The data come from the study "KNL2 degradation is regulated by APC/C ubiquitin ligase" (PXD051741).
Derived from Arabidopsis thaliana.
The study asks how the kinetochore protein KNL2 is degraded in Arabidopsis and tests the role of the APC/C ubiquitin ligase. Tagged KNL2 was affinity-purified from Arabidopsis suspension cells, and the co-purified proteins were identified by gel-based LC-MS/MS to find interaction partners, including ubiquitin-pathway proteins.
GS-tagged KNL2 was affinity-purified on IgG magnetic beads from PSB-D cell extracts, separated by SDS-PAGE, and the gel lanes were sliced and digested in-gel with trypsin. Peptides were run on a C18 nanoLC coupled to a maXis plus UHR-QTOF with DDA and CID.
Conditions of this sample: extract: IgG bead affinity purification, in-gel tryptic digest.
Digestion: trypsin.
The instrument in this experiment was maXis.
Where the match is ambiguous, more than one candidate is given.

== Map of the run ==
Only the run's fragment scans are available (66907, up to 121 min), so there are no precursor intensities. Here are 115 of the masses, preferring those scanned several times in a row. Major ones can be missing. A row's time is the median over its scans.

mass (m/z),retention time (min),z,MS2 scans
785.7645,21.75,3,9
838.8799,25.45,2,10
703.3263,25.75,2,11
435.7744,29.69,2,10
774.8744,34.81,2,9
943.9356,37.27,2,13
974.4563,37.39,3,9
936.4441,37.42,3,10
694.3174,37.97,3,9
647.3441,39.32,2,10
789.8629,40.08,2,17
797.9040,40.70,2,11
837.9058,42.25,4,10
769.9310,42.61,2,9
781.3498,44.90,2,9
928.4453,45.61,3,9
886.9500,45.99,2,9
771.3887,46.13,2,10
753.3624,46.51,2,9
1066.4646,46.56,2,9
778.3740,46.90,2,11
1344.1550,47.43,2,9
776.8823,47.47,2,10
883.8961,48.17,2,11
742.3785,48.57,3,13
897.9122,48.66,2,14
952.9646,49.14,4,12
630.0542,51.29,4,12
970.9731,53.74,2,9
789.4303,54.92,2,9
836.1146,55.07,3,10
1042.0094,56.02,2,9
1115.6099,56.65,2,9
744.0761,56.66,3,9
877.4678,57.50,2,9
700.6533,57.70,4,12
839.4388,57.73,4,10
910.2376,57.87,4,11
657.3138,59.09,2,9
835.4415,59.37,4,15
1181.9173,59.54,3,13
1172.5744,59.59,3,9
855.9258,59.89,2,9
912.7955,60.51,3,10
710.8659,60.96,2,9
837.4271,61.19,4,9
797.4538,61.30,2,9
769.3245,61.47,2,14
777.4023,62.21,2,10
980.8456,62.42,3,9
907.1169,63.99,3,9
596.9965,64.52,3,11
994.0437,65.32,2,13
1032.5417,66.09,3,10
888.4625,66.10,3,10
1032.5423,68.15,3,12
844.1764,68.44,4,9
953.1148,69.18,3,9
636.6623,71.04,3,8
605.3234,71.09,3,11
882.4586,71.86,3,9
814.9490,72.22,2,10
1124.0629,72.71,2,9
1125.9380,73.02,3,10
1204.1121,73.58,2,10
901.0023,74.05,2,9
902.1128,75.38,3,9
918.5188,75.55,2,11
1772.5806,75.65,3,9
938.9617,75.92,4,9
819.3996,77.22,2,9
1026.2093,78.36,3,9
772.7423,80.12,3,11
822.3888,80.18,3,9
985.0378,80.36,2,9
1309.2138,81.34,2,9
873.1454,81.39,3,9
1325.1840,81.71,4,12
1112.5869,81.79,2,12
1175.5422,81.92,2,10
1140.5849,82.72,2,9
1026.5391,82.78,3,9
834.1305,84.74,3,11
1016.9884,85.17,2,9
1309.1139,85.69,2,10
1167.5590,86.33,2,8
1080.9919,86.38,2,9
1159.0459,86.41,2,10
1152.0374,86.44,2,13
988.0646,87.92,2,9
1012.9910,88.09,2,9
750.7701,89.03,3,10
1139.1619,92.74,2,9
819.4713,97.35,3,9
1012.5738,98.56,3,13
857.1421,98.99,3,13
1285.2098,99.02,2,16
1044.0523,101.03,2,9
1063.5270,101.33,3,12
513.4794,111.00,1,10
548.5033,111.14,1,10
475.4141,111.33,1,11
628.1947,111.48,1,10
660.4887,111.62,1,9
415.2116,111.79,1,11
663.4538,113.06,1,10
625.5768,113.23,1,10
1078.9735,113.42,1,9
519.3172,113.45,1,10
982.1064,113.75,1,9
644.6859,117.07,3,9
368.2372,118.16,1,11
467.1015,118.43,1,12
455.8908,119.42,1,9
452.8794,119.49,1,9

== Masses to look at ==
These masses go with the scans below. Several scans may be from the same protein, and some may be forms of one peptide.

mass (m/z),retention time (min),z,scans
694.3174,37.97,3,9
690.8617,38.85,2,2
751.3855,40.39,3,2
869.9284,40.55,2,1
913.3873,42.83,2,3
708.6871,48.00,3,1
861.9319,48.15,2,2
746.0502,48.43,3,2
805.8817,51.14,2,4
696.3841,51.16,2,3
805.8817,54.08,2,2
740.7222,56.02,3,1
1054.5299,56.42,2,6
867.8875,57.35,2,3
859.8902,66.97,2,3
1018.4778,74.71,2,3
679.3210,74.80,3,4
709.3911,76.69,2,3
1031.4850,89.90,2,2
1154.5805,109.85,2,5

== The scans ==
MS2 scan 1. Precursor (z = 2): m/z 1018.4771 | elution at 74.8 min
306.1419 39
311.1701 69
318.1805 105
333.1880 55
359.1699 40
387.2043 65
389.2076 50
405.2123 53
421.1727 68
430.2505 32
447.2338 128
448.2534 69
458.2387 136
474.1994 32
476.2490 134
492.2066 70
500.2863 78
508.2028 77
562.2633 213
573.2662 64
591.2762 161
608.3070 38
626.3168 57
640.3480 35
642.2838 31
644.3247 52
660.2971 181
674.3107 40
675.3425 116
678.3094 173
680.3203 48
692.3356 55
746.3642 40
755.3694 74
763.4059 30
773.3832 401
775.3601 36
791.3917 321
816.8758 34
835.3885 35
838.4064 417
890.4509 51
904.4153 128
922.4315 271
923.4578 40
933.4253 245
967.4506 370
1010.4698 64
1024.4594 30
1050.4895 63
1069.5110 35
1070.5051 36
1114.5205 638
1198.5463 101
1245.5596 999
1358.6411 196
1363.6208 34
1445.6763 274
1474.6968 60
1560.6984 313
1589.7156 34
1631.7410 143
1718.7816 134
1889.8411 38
Candidate peptides:
- VAFSADSIMFEYLDGGWK, 99%
Protein: Nuclear pore complex protein NUP50A (NUP50A, Q9C829)
Assigned peaks: 306.1419 int AFS | 318.1805 b3 | 333.1880 y2 | 387.2043 b4-H2O | 405.2123 b4 | 421.1727 int FSAD | 447.2338 y4 | 448.2534 a5 | 458.2387 b5-H2O | 476.2490 b5 | 562.2633 y5 | 573.2662 b6-H2O | 591.2762 b6 | 660.2971 b7-H2O | 675.3425 y6 | 678.3094 b7 | 773.3832 b8-H2O | 791.3917 b8 | 838.4064 y7 | 904.4153 b9-H2O | 922.4315 b9 | 933.4253 y16 2+ | 967.4506 y8 | 1069.5110 b10 | 1070.5051 b10 M+1 | 1114.5205 y9 | 1198.5463 b11 | 1245.5596 y10 | 1358.6411 y11 | 1445.6763 y12 | 1474.6968 b13 | 1560.6984 y13 | 1589.7156 b14 | 1631.7410 y14 | 1718.7816 y15 | 1889.8411 b17

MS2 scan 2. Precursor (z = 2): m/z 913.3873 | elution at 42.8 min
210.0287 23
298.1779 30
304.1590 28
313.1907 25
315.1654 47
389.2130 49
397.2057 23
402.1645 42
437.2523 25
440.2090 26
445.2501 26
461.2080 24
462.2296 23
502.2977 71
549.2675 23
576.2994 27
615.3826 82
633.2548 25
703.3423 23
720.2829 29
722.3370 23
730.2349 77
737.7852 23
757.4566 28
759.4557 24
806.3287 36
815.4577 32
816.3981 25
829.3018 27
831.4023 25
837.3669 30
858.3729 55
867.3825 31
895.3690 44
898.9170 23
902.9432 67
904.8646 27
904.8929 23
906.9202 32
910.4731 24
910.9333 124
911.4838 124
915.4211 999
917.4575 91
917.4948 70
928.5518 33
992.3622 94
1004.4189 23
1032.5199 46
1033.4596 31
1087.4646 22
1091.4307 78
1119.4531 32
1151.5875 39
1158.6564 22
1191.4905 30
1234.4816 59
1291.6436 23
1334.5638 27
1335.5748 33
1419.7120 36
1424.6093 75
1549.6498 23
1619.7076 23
Candidate peptides:
- LTTFEDDEKESEYGY, 80%
Protein: V-type proton ATPase catalytic subunit A (VHA-A, O23654), if the peptide is right
Assigned peaks: 298.1779 b3-H2O | 402.1645 y3 | 445.2501 b4-H2O | 806.3287 y13 2+ | 904.8646 parent-NH3 2+ | 1004.4189 y8 | 1119.4531 y9 | 1191.4905 b10-NH3 | 1234.4816 y10 | 1424.6093 b12

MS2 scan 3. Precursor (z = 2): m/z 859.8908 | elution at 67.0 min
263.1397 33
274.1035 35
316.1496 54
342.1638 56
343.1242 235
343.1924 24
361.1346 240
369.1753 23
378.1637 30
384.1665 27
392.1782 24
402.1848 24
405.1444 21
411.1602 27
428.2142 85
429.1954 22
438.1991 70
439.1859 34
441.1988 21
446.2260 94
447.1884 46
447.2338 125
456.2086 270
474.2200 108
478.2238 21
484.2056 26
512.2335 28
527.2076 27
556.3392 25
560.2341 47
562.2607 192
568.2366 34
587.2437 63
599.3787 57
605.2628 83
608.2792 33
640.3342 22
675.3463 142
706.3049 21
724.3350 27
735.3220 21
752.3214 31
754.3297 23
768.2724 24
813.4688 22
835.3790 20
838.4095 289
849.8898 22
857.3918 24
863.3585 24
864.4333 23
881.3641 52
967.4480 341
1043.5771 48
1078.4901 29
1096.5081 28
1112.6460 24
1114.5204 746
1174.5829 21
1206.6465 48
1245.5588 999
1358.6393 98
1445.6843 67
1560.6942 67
Against scan 1, this peptide measures about 317.17 Da lighter. The peaks in common include scan 1's y6, y7, y8, y9, y10, y11, y12 and y13. Shifted by that mass: that scan's b6 to 274.1035 (b3 here), b7 to 361.1346 (b4 here), b8 to 474.2200 (b5 here), b9 to 605.2628 (b6 here), b10 to 752.3214 (b7 here).
Candidate peptides:
- SADSIMFEYLDGGWK, 99%
Protein: Nuclear pore complex protein NUP50A (NUP50A, Q9C829)
Assigned peaks: 274.1035 b3 | 316.1496 int DSI | 343.1242 b4-H2O | 361.1346 b4 | 392.1782 int YLD | 446.2260 a5 | 447.1884 int DSIM | 447.2338 y4 | 456.2086 b5-H2O | 474.2200 b5 | 562.2607 y5 | 587.2437 b6-H2O | 605.2628 b6 | 675.3463 y6 | 724.3350 a7 | 752.3214 b7 | 838.4095 y7 | 863.3585 b8-H2O | 881.3641 b8 | 967.4480 y8 | 1096.5081 y9-H2O | 1114.5204 y9 | 1245.5588 y10 | 1358.6393 y11 | 1445.6843 y12 | 1560.6942 y13

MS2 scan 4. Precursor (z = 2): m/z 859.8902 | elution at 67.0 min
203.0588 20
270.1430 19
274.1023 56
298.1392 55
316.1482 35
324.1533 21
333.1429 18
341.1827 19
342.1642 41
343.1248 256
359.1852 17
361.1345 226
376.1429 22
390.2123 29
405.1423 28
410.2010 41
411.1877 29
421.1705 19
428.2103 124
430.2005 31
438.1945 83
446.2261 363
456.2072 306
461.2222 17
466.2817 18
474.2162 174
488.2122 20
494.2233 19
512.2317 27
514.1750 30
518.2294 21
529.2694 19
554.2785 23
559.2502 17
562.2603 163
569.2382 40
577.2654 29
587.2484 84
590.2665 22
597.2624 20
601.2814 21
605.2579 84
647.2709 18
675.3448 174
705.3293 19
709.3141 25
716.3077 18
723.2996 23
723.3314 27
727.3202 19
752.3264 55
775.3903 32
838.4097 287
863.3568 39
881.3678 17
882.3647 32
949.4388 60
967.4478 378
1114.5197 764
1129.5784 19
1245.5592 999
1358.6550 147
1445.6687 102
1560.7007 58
The same precursor as scan 3 and at about the same time. Shared peaks include scan 3's y5, y6, y7, y8, y9, y10, y12 and y13.
Candidate peptides:
- SADSIMFEYLDGGWK, 99%
Protein: Nuclear pore complex protein NUP50A (NUP50A, Q9C829)
Assigned peaks: 274.1023 b3 | 298.1392 int DSI-H2O | 316.1482 int DSI | 343.1248 b4-H2O | 361.1345 b4 | 390.2123 y3 | 446.2261 a5 | 456.2072 b5-H2O | 474.2162 b5 | 562.2603 y5 | 577.2654 a6 | 587.2484 b6-H2O | 605.2579 b6 | 675.3448 y6 | 752.3264 b7 | 838.4097 y7 | 863.3568 b8-H2O | 881.3678 b8 | 949.4388 y8-H2O | 967.4478 y8 | 1114.5197 y9 | 1245.5592 y10 | 1445.6687 y12 | 1560.7007 y13

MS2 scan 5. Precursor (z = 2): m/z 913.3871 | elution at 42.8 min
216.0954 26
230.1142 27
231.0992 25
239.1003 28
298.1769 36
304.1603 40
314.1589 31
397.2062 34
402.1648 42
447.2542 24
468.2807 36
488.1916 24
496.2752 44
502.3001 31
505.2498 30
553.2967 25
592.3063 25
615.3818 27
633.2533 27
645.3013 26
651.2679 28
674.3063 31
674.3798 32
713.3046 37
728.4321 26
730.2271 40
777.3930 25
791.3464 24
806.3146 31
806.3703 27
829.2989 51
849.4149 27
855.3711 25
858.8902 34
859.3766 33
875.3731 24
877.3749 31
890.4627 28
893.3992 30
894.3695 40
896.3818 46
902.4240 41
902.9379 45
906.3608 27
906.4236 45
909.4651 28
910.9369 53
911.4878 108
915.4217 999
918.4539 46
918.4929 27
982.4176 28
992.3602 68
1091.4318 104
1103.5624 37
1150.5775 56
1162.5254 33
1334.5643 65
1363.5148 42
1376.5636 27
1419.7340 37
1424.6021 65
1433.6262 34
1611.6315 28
Candidate peptides:
- LTTFEDDEKESEYGY, 85%
Protein: V-type proton ATPase catalytic subunit A (VHA-A, O23654)
Assigned peaks: 239.1003 y2 | 298.1769 b3-H2O | 402.1648 y3 | 806.3146 y13 2+ | 875.3731 y7 | 1363.5148 y11 | 1424.6021 b12 | 1611.6315 y13

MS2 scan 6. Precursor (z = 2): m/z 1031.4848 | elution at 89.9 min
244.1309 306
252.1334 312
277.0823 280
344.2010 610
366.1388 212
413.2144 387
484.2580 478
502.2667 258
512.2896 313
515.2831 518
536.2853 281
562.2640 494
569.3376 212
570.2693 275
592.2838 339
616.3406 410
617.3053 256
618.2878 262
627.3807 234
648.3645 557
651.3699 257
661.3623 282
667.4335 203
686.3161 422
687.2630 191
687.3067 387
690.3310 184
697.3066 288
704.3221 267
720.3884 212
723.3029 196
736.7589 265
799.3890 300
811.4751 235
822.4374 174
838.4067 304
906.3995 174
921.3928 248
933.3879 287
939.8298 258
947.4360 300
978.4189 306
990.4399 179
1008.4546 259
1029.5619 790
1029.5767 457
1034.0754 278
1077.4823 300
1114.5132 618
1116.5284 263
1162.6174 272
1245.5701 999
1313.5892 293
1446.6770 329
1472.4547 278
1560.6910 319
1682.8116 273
Candidate peptides:
- (+26)-VAFSADSIMFEYLDGGWK, 40%
Protein: Nuclear pore complex protein NUP50A (NUP50A, Q9C829), if the peptide is right
Assigned peaks: 344.2010 b3 | 413.2144 b4-H2O | 484.2580 b5-H2O | 502.2667 b5 | 562.2640 y5 | 617.3053 b6 | 686.3161 b7-H2O | 704.3221 b7 | 799.3890 b8-H2O | 838.4067 y7 | 1114.5132 y9 | 1245.5701 y10 | 1560.6910 y13

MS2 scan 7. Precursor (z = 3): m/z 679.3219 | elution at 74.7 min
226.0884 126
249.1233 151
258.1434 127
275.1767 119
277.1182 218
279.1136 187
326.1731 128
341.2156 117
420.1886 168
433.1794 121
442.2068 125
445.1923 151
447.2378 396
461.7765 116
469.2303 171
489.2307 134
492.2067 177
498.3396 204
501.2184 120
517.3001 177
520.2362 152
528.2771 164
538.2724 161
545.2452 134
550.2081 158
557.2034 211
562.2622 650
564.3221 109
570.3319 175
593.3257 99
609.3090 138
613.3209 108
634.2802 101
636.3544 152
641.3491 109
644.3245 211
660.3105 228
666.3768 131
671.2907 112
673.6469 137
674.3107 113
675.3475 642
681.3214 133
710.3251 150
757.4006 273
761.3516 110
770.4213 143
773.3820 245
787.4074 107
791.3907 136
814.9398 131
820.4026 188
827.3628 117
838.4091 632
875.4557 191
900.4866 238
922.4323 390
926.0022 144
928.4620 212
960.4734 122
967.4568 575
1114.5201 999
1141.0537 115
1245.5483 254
Same neutral mass as scan 1, in a different charge state and at about the same time. The peaks in common include that scan's b9, y4, y5, y6, y7, y8, y9 and y10.
Candidate peptides:
- VAFSADSIMFEYLDGGWK, 90%
Protein: Nuclear pore complex protein NUP50A (NUP50A, Q9C829)
Assigned peaks: 249.1233 int FE-CO | 277.1182 int FE | 279.1136 int MF | 447.2378 y4 | 562.2622 y5 | 673.6469 parent-NH3 3+ | 675.3475 y6 | 773.3820 b8-H2O | 791.3907 b8 | 820.4026 y7-H2O | 838.4091 y7 | 922.4323 b9 | 967.4568 y8 | 1114.5201 y9 | 1245.5483 y10

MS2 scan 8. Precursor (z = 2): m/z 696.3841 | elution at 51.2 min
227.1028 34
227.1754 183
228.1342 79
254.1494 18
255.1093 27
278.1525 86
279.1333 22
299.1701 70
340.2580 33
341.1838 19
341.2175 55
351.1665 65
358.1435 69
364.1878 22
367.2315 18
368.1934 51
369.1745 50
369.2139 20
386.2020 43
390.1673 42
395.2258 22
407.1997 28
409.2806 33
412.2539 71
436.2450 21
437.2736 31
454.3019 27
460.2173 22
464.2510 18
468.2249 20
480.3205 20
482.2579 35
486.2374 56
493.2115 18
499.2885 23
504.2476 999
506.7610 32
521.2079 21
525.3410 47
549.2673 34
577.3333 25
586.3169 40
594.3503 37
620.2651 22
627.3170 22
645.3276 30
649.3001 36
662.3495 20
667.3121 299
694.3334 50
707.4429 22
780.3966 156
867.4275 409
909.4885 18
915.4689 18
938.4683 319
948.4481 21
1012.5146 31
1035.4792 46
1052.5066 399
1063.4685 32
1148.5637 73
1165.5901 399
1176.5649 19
Candidate peptides:
- LILNASLYPEMK, 99%
Protein: Nuclear pore complex protein NUP50A (NUP50A, Q9C829)
Assigned peaks: 227.1028 int PE | 227.1754 b2 | 228.1342 int LN | 278.1525 y2 | 299.1701 int LNA | 340.2580 b3 | 341.2175 int ILN | 358.1435 int PEM | 364.1878 int SLY | 386.2020 int LNAS | 390.1673 y3-NH3 | 407.1997 y3 | 412.2539 int ILNA | 437.2736 b4-NH3 | 454.3019 b4 | 486.2374 y4-H2O | 504.2476 y4 | 521.2079 int YPEM | 525.3410 b5 | 649.3001 y5-H2O | 667.3121 y5 | 707.4429 b7-H2O | 780.3966 y6 | 867.4275 y7 | 938.4683 y8 | 1035.4792 y9-NH3 | 1052.5066 y9 | 1148.5637 y10-NH3 | 1165.5901 y10

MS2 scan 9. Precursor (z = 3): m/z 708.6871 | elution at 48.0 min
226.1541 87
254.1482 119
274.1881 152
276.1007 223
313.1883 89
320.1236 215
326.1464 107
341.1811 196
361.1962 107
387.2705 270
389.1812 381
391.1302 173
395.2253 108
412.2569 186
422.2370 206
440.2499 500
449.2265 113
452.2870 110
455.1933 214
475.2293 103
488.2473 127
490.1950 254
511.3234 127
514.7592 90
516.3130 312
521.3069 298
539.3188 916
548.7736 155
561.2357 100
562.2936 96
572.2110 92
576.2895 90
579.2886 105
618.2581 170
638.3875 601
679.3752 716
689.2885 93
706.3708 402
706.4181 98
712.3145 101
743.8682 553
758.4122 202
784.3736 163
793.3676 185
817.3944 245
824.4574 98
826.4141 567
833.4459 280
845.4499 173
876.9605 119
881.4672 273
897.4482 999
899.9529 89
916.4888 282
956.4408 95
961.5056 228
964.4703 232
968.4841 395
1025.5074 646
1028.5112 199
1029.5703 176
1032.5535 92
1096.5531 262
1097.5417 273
Candidate peptides:
- VSGPVVVADGM(ox)AGAAM(ox)YELVR, 99%
Protein: V-type proton ATPase catalytic subunit A (VHA-A, O23654)
Assigned peaks: 254.1482 int GPV | 274.1881 y2 | 276.1007 int GM(ox)A | 313.1883 a4 | 341.1811 b4 | 387.2705 y3 | 391.1302 int ADGM(ox) | 412.2569 a5 | 422.2370 b5-H2O | 440.2499 b5 | 449.2265 y7 2+ | 511.3234 a6 | 516.3130 y4 | 521.3069 b6-H2O | 539.3188 b6 | 548.7736 y10 2+ | 638.3875 b7 | 679.3752 y5 | 784.3736 y15-H2O 2+ | 793.3676 y15 2+ | 824.4574 b9 | 826.4141 y6 | 833.4459 y7-CH4SO | 881.4672 b10 | 897.4482 y7 | 961.5056 y9-CH4SO | 968.4841 y8 | 1025.5074 y9 | 1028.5112 b11 | 1096.5531 y10

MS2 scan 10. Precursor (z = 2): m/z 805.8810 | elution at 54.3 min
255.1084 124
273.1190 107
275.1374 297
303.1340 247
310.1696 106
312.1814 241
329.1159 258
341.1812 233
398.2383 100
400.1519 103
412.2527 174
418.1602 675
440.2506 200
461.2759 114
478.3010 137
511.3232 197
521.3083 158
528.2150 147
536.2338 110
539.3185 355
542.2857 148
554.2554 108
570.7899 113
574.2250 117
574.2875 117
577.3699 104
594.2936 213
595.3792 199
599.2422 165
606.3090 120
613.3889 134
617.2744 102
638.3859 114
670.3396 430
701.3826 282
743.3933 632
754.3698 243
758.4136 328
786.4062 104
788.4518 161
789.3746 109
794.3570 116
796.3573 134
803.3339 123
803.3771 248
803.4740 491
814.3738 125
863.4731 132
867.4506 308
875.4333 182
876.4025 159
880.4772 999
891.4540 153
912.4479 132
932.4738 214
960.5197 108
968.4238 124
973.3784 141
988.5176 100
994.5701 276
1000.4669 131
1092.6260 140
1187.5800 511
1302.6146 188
Compared with scan 9, this peptide measures about 513.29 Da lighter. The peaks in common include scan 9's b4, b5, b6 and b7.
Candidate peptides:
- VSGPVVVADGMAGAAM(ox)Y, 99%
Protein: V-type proton ATPase catalytic subunit A (VHA-A, O23654)
Assigned peaks: 329.1159 y2 | 341.1812 b4 | 400.1519 y3 | 412.2527 a5 | 440.2506 b5 | 511.3232 a6 | 521.3083 b6-H2O | 528.2150 y5 | 539.3185 b6 | 599.2422 y6 | 638.3859 b7 | 863.4731 b10-H2O | 973.3784 y10

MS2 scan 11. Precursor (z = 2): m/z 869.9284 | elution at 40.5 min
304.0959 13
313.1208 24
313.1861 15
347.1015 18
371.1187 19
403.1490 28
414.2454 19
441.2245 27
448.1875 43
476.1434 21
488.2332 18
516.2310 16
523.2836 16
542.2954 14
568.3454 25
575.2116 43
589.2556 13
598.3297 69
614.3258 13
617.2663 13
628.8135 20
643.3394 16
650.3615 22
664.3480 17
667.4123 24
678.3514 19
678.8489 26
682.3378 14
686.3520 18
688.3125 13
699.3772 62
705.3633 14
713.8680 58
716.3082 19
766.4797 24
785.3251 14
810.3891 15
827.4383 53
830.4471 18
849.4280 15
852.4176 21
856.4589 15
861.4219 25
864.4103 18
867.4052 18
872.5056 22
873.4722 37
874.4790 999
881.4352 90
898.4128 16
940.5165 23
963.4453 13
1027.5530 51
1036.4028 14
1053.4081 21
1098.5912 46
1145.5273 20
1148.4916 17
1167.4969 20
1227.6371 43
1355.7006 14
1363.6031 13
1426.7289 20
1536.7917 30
Against scan 10, the neutral mass is about 128.09 Da heavier. Shifted by that mass: that scan's b5 to 568.3454 (b6 here), b6 to 667.4123 (b7 here), b7 to 766.4797 (b8 here).
Candidate peptides:
- KVSGPVVVADGM(ox)AGAAMY, 80%
Protein: V-type proton ATPase catalytic subunit A (VHA-A, O23654), if the peptide is right
Assigned peaks: 313.1208 y2 | 568.3454 b6 | 614.3258 b13 2+ | 667.4123 b7 | 678.3514 b15 2+ | 678.8489 b15 2+ M+1 | 705.3633 b16-NH3 2+ | 713.8680 b16 2+ | 766.4797 b8 | 861.4219 parent-NH3 2+ | 1227.6371 b13 | 1355.7006 b15 | 1426.7289 b16

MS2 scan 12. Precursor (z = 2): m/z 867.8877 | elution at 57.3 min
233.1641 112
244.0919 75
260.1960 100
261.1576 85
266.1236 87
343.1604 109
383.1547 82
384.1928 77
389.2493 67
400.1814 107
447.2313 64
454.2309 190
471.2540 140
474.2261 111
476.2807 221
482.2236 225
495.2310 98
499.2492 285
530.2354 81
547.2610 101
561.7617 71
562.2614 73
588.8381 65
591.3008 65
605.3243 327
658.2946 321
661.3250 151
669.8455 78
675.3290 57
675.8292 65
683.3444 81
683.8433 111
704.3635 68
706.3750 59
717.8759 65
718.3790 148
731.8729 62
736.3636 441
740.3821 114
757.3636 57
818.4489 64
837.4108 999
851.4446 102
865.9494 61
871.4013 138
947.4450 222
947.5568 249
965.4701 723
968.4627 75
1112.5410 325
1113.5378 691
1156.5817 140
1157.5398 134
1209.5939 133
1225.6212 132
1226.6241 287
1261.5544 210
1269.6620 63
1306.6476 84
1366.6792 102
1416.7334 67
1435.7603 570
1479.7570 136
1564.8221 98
Candidate peptides:
- SADSIM(ox)FEYLDGGWK, 40%
Protein: Nuclear pore complex protein NUP50A (NUP50A, Q9C829), if the peptide is right
Assigned peaks: 447.2313 y4 | 474.2261 b5 | 562.2614 y5 | 1261.5544 y10

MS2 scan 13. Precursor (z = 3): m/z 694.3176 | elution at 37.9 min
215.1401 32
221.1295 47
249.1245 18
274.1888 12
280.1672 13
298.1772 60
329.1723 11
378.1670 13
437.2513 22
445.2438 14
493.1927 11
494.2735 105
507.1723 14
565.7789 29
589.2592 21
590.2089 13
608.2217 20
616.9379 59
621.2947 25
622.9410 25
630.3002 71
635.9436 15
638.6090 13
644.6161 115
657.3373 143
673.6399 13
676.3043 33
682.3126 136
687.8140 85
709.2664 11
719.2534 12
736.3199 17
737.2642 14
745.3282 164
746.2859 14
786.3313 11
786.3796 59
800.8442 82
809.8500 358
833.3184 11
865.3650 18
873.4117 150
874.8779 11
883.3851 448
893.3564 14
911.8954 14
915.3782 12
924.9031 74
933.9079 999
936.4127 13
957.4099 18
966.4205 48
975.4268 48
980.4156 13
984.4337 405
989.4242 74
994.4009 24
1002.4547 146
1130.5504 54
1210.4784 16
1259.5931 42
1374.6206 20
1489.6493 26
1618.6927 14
Relative to scan 5, this peptide measures about 255.17 Da heavier. Shifted by that mass, divided by the ion's charge: scan 5's y2 to 494.2735 (y4 here), y3 to 657.3373 (y5 here), y7 to 1130.5504 (y9 here), y11 to 1618.6927 (y13 here), y13 2+ to 933.9079 (y15 2+ here).
Candidate peptides:
- LTTFEDDEKESEYGYVR, 99%
Protein: V-type proton ATPase catalytic subunit A (VHA-A, O23654)
Assigned peaks: 215.1401 b2 | 221.1295 int TF-CO | 249.1245 int TF | 274.1888 y2 | 298.1772 b3-H2O | 329.1723 y5 2+ | 378.1670 int TFE | 437.2513 y3 | 445.2438 b4-H2O | 493.1927 int TFED | 494.2735 y4 | 507.1723 int FEDD | 565.7789 y9 2+ | 589.2592 y14 3+ | 621.2947 y10-H2O 2+ | 622.9410 y15 3+ | 630.3002 y10 2+ | 657.3373 y5 | 687.8140 y11 2+ | 736.3199 y12-H2O 2+ | 745.3282 y12 2+ | 786.3796 y6 | 800.8442 y13-H2O 2+ | 809.8500 y13 2+ | 873.4117 y7 | 874.8779 y14-NH3 2+ | 883.3851 y14 2+ | 924.9031 y15-H2O 2+ | 933.9079 y15 2+ | 975.4268 y16-H2O 2+ | 984.4337 y16 2+ | 1002.4547 y8 | 1130.5504 y9 | 1259.5931 y10 | 1374.6206 y11 | 1489.6493 y12 | 1618.6927 y13

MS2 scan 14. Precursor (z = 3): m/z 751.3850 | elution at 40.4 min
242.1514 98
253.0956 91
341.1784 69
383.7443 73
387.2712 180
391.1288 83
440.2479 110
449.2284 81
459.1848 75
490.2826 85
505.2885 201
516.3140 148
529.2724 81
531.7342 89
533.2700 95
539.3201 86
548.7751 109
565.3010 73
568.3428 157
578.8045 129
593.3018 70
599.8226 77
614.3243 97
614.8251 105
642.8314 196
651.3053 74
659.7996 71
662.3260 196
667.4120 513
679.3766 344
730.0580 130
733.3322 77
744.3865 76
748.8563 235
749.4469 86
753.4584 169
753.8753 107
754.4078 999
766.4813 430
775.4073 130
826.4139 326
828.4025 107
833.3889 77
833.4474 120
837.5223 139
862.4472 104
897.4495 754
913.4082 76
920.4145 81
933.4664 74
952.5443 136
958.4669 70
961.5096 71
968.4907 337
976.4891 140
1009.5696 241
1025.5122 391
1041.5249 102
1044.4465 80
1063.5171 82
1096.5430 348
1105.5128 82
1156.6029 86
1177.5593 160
Relative to scan 9, this peptide measures about 128.09 Da heavier. Recurring here: that scan's y5, y6, y7, y7 2+, y8, y9, y10 and y10 2+. Moved by the same mass: that scan's b5 to 568.3428 (b6 here), b6 to 667.4120 (b7 here), b7 to 766.4813 (b8 here), b9 to 952.5443 (b10 here), b10 to 1009.5696 (b11 here).
Candidate peptides:
- KVSGPVVVADGM(ox)AGAAM(ox)YELVR, 99%
Protein: V-type proton ATPase catalytic subunit A (VHA-A, O23654)
Assigned peaks: 383.7443 b8 2+ | 387.2712 y3 | 391.1288 int ADGM(ox) | 449.2284 y7 2+ | 505.2885 b11 2+ | 516.3140 y4 | 548.7751 y10 2+ | 568.3428 b6 | 578.8045 b12 2+ | 614.3243 b13 2+ | 614.8251 b13 2+ M+1 | 642.8314 b14 2+ | 667.4120 b7 | 679.3766 y5 | 749.4469 b8-NH3 | 766.4813 b8 | 826.4139 y6 | 833.4474 y7-CH4SO | 837.5223 b9 | 897.4495 y7 | 952.5443 b10 | 961.5096 y9-CH4SO | 968.4907 y8 | 1009.5696 b11 | 1025.5122 y9 | 1096.5430 y10 | 1156.6029 b12

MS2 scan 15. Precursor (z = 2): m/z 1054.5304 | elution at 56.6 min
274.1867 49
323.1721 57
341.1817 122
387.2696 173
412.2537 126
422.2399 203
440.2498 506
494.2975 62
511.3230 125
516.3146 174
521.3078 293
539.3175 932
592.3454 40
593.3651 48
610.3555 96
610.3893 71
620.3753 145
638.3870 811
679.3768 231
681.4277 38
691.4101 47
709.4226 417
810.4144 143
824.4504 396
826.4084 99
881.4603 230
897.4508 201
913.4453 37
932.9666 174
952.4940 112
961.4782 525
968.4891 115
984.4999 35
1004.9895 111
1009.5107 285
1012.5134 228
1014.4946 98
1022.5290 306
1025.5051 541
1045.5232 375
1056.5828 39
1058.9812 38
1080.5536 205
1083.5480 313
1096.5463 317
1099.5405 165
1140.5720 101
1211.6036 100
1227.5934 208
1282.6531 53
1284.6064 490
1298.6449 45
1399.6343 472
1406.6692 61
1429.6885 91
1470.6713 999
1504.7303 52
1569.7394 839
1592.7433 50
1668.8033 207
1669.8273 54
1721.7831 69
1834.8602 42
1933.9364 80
Against scan 9, this peptide measures about 15.99 Da lighter. Recurring here: scan 9's y3, y4, y5, y6, y7, y8, y9 and y10. Shifted by that mass: that scan's b11 to 1012.5134.
Candidate peptides:
- VSGPVVVADGMAGAAM(ox)YELVR, 99%
Protein: V-type proton ATPase catalytic subunit A (VHA-A, O23654)
Assigned peaks: 274.1867 y2 | 323.1721 b4-H2O | 341.1817 b4 | 387.2696 y3 | 412.2537 a5 | 422.2399 b5-H2O | 440.2498 b5 | 511.3230 a6 | 516.3146 y4 | 521.3078 b6-H2O | 539.3175 b6 | 610.3893 a7 | 620.3753 b7-H2O | 638.3870 b7 | 679.3768 y5 | 681.4277 a8 | 691.4101 b8-H2O | 709.4226 b8 | 824.4504 b9 | 826.4084 y6 | 897.4508 y7 | 932.9666 y18 2+ | 961.4782 y19 2+ | 968.4891 y8 | 1004.9895 y20 2+ | 1012.5134 b11 | 1022.5290 parent-CH4SO 2+ | 1025.5051 y9 | 1045.5232 parent-H2O 2+ | 1083.5480 b12 | 1096.5463 y10 | 1140.5720 b13 | 1211.6036 b14 | 1227.5934 y11 | 1282.6531 b15 | 1284.6064 y12 | 1399.6343 y13 | 1406.6692 y14-CH4SO | 1429.6885 b16 | 1470.6713 y14 | 1569.7394 y15 | 1592.7433 b17 | 1668.8033 y16 | 1721.7831 b18 | 1834.8602 b19 | 1933.9364 b20

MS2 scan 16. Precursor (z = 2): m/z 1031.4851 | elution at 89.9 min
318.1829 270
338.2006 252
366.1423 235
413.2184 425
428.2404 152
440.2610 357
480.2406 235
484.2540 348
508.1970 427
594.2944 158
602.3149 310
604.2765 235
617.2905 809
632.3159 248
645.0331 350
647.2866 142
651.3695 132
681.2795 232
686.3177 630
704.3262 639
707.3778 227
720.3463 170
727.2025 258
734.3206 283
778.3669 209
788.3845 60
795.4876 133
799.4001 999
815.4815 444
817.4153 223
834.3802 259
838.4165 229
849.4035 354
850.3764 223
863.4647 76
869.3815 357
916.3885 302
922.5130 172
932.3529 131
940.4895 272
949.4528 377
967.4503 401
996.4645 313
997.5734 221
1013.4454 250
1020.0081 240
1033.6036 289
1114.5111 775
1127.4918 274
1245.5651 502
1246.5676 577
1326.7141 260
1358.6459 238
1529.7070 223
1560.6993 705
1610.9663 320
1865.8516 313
Candidate peptides:
- (+26)-VAFSADSIMFEYLDGGWK, 40%
Protein: Nuclear pore complex protein NUP50A (NUP50A, Q9C829), if the peptide is right
Assigned peaks: 413.2184 b4-H2O | 484.2540 b5-H2O | 617.2905 b6 | 686.3177 b7-H2O | 704.3262 b7 | 799.4001 b8-H2O | 817.4153 b8 | 838.4165 y7 | 949.4528 y8-H2O | 967.4503 y8 | 1114.5111 y9 | 1245.5651 y10 | 1246.5676 y10 M+1 | 1358.6459 y11 | 1560.6993 y13 | 1865.8516 y16

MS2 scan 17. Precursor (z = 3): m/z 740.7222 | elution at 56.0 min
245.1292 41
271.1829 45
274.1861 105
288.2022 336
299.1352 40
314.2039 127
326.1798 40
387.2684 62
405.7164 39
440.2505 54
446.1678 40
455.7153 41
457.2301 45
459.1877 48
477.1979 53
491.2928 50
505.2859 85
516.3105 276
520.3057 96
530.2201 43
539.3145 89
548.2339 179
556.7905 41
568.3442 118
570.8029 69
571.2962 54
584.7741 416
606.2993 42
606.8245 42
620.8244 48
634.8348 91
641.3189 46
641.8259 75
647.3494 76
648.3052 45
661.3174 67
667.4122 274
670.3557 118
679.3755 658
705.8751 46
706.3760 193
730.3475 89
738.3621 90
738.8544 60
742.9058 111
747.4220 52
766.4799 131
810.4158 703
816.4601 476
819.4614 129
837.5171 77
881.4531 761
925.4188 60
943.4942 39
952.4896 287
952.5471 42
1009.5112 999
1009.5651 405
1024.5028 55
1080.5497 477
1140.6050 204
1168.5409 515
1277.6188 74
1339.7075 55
Relative to scan 14, this peptide measures about 31.99 Da lighter. Shared peaks include that scan's b8, b9, b10, b11, b11 2+, y3, y4 and y5.
Candidate peptides:
- KVSGPVVVADGMAGAAMYELVR, 99%
Protein: V-type proton ATPase catalytic subunit A (VHA-A, O23654)
Assigned peaks: 274.1861 y2 | 387.2684 y3 | 505.2859 b11 2+ | 516.3105 y4 | 568.3442 b6 | 570.8029 b12 2+ | 606.2993 y11 2+ | 634.8348 b14 2+ | 667.4122 b7 | 670.3557 b15 2+ | 679.3755 y5 | 705.8751 b16 2+ | 766.4799 b8 | 810.4158 y6 | 837.5171 b9 | 881.4531 y7 | 952.4896 y8 | 952.5471 b10 | 1009.5112 y9 | 1009.5651 b11 | 1080.5497 y10 | 1140.6050 b12 | 1339.7075 b15

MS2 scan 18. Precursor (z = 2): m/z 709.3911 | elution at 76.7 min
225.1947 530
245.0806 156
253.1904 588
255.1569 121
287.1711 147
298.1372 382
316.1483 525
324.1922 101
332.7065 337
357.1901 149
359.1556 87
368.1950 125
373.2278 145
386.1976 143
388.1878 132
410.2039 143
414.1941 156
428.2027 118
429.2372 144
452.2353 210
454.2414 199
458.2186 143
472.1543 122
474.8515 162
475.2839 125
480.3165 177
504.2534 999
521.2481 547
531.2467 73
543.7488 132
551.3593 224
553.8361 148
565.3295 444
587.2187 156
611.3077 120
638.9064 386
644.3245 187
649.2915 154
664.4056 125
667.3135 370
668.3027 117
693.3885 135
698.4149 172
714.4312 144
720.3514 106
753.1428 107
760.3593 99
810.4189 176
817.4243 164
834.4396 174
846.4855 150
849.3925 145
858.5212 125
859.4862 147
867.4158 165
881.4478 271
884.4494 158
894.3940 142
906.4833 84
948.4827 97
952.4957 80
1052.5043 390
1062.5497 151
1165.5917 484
Relative to scan 8, the neutral mass is about 26.01 Da heavier. Shared peaks include scan 8's y4, y5, y7, y9 and y10. Shifted by that mass: that scan's b2 to 253.1904, b4 to 480.3165, b5 to 551.3593.
Candidate peptides:
- (+26)-LILNASLYPEMK, 85%
Protein: Nuclear pore complex protein NUP50A (NUP50A, Q9C829)
Assigned peaks: 225.1947 a2 | 253.1904 b2 | 480.3165 b4 | 504.2534 y4 | 551.3593 b5 | 649.2915 y5-H2O | 667.3135 y5 | 867.4158 y7 | 1052.5043 y9 | 1165.5917 y10

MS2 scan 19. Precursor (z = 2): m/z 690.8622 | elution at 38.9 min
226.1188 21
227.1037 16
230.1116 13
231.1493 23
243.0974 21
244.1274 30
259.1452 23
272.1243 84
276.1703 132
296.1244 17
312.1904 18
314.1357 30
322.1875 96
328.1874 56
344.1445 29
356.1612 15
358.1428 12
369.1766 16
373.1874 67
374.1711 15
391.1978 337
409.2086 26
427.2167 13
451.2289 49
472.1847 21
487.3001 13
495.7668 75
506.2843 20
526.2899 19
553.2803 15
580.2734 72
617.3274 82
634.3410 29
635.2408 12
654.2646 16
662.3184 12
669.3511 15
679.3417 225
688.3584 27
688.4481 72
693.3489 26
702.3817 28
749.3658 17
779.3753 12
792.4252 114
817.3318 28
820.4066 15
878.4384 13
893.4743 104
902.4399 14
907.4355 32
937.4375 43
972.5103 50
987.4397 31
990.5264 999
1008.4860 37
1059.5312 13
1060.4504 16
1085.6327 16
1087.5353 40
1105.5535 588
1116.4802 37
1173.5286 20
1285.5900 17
Candidate peptides:
- FKDPTIVEEFR, 99%
Protein: Nuclear pore complex protein NUP50A (NUP50A, Q9C829)
Assigned peaks: 244.1274 int KD | 259.1452 b2-NH3 | 276.1703 b2 | 296.1244 int DPT-H2O | 312.1904 int PTI | 314.1357 int DPT | 322.1875 y2 | 373.1874 b3-H2O | 374.1711 b3-NH3 | 391.1978 b3 | 427.2167 int DPTI | 451.2289 y3 | 495.7668 y8 2+ | 553.2803 y9 2+ | 580.2734 y4 | 617.3274 y10 2+ | 662.3184 y5-NH3 | 679.3417 y5 | 702.3817 b6 | 792.4252 y6 | 893.4743 y7 | 972.5103 y8-H2O | 990.5264 y8 | 1059.5312 b9 | 1087.5353 y9-H2O | 1105.5535 y9

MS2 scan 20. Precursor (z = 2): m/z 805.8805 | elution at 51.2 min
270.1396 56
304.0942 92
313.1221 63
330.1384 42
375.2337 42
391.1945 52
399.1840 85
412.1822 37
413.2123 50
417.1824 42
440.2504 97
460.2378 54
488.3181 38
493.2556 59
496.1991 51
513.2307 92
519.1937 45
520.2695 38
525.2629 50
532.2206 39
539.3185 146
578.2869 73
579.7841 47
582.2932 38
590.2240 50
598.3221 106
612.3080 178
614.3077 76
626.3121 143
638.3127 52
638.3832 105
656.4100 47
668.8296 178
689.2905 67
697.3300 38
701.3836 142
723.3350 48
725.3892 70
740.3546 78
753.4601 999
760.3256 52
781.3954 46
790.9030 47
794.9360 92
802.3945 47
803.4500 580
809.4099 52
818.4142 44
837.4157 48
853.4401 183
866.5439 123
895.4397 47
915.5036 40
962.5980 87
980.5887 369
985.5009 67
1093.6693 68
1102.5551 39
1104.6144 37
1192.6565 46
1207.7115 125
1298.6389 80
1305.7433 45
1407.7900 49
The same precursor as scan 10, but 3 min earlier. A modification may sit on another residue here, which would move the fragments between the two sites. Recurring here: that scan's b5, b6 and b7.
Candidate peptides:
- VSGPVVVADGM(ox)AGAAMY, 75%
Protein: V-type proton ATPase catalytic subunit A (VHA-A, O23654), if the peptide is right
Assigned peaks: 313.1221 y2 | 440.2504 b5 | 539.3185 b6 | 638.3832 b7 | 1298.6389 b15

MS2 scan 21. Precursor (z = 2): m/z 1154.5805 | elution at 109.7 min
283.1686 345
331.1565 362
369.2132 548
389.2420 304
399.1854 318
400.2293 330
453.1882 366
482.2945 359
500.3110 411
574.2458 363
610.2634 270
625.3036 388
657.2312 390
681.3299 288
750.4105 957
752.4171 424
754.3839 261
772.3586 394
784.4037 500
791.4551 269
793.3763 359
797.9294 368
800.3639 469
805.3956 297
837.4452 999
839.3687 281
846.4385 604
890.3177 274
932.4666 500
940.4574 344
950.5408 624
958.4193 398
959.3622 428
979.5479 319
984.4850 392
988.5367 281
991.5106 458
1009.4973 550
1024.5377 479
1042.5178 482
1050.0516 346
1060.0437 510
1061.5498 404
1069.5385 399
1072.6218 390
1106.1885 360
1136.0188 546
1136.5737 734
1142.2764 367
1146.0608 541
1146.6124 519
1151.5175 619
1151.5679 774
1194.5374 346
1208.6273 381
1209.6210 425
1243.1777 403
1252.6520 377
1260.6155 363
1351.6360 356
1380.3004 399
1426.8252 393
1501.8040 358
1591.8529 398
Candidate peptides: not identified

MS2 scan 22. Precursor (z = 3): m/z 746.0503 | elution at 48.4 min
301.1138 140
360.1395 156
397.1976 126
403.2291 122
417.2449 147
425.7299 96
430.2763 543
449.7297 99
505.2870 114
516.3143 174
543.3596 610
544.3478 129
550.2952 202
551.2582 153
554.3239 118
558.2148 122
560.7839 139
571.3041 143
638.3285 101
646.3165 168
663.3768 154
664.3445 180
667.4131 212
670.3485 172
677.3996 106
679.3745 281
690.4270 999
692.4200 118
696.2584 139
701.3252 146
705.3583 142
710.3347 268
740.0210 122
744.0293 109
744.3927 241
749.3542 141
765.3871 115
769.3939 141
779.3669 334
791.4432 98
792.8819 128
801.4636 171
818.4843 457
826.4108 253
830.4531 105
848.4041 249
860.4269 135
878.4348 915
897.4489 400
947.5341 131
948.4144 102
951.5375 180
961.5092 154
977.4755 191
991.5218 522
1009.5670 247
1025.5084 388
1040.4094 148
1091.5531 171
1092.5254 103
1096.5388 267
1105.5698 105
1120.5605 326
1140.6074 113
Against scan 14, this peptide measures about 16.00 Da lighter. Recurring here: scan 14's b11, b11 2+, y4, y5, y6, y7, y9 and y10. Shifted by that mass: that scan's b12 to 1140.6074.
Candidate peptides:
- KVSGPVVVADGMAGAAM(ox)YELVR, 90%
Protein: V-type proton ATPase catalytic subunit A (VHA-A, O23654)
Assigned peaks: 505.2870 b11 2+ | 516.3143 y4 | 667.4131 b7 | 670.3485 b15 2+ | 679.3745 y5 | 826.4108 y6 | 897.4489 y7 | 961.5092 y9-CH4SO | 1009.5670 b11 | 1025.5084 y9 | 1096.5388 y10 | 1140.6074 b12

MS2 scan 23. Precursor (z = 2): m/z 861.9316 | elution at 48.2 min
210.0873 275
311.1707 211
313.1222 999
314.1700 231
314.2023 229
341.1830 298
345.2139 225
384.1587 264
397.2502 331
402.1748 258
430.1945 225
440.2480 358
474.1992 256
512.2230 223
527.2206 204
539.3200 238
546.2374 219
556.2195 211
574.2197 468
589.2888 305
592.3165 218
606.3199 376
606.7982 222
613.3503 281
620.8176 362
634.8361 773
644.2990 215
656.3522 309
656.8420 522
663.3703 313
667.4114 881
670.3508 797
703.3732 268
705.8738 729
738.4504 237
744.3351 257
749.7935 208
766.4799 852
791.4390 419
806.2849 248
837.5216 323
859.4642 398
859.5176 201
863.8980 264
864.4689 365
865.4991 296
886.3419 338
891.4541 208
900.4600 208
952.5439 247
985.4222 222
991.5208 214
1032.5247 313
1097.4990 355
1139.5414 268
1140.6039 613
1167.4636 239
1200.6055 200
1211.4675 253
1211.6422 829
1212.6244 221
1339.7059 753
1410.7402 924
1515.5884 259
Relative to scan 17, this peptide measures about 497.30 Da lighter. Shared peaks include scan 17's b8, b9, b10, b12, b14 2+, b15, b15 2+ and b16 2+. Shifted by that mass: that scan's y6 to 313.1222 (y2 here), y7 to 384.1587 (y3 here), y9 to 512.2230 (y5 here).
Candidate peptides:
- KVSGPVVVADGMAGAAMY, 99%
Protein: V-type proton ATPase catalytic subunit A (VHA-A, O23654)
Assigned peaks: 313.1222 y2 | 341.1830 int VSGP | 384.1587 y3 | 512.2230 y5 | 606.3199 b13 2+ | 634.8361 b14 2+ | 667.4114 b7 | 670.3508 b15 2+ | 705.8738 b16 2+ | 766.4799 b8 | 837.5216 b9 | 886.3419 y9 | 952.5439 b10 | 1140.6039 b12 | 1211.6422 b13 | 1339.7059 b15 | 1410.7402 b16

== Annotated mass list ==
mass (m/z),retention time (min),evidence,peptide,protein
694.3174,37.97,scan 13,LTTFEDDEKESEYGYVR,VHA-A
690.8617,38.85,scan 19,FKDPTIVEEFR,NUP50A
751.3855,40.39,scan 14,KVSGPVVVADGM(ox)AGAAM(ox)YELVR,VHA-A
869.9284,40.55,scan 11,KVSGPVVVADGM(ox)AGAAMY (uncertain),"VHA-A, if the peptide is right"
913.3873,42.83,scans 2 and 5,LTTFEDDEKESEYGY,VHA-A
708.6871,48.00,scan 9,VSGPVVVADGM(ox)AGAAM(ox)YELVR,VHA-A
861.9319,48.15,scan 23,KVSGPVVVADGMAGAAMY,VHA-A
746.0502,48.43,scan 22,KVSGPVVVADGMAGAAM(ox)YELVR,VHA-A
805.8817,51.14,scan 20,VSGPVVVADGM(ox)AGAAMY (uncertain),"VHA-A, if the peptide is right"
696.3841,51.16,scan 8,LILNASLYPEMK,NUP50A
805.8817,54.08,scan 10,VSGPVVVADGMAGAAM(ox)Y,VHA-A
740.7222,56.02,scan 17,KVSGPVVVADGMAGAAMYELVR,VHA-A
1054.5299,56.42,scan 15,VSGPVVVADGMAGAAM(ox)YELVR,VHA-A
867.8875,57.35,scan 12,SADSIM(ox)FEYLDGGWK (only a guess),"NUP50A, if the peptide is right"
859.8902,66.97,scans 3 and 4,SADSIMFEYLDGGWK,NUP50A
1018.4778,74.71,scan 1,VAFSADSIMFEYLDGGWK,NUP50A
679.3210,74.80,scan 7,VAFSADSIMFEYLDGGWK,NUP50A
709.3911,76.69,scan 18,(+26)-LILNASLYPEMK,NUP50A
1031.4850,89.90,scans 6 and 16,(+26)-VAFSADSIMFEYLDGGWK (only a guess),"NUP50A, if the peptide is right"
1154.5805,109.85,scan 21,unassigned,-

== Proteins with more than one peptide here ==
- Scans 1, 3, 4, 7, 8, 18 and 19: 4 peptides of Nuclear pore complex protein NUP50A (NUP50A, Q9C829). These scans cover residues 306-323, 353-364 and 395-405 of its 440 residues. Scans 6, 12 and 16 may belong here too.
- Scans 5, 9, 10, 13, 14, 15, 17, 22 and 23: 6 peptides of V-type proton ATPase catalytic subunit A (VHA-A, O23654). These scans cover residues 9-47 of its 623 residues. Scans 2, 11 and 20 may belong here too.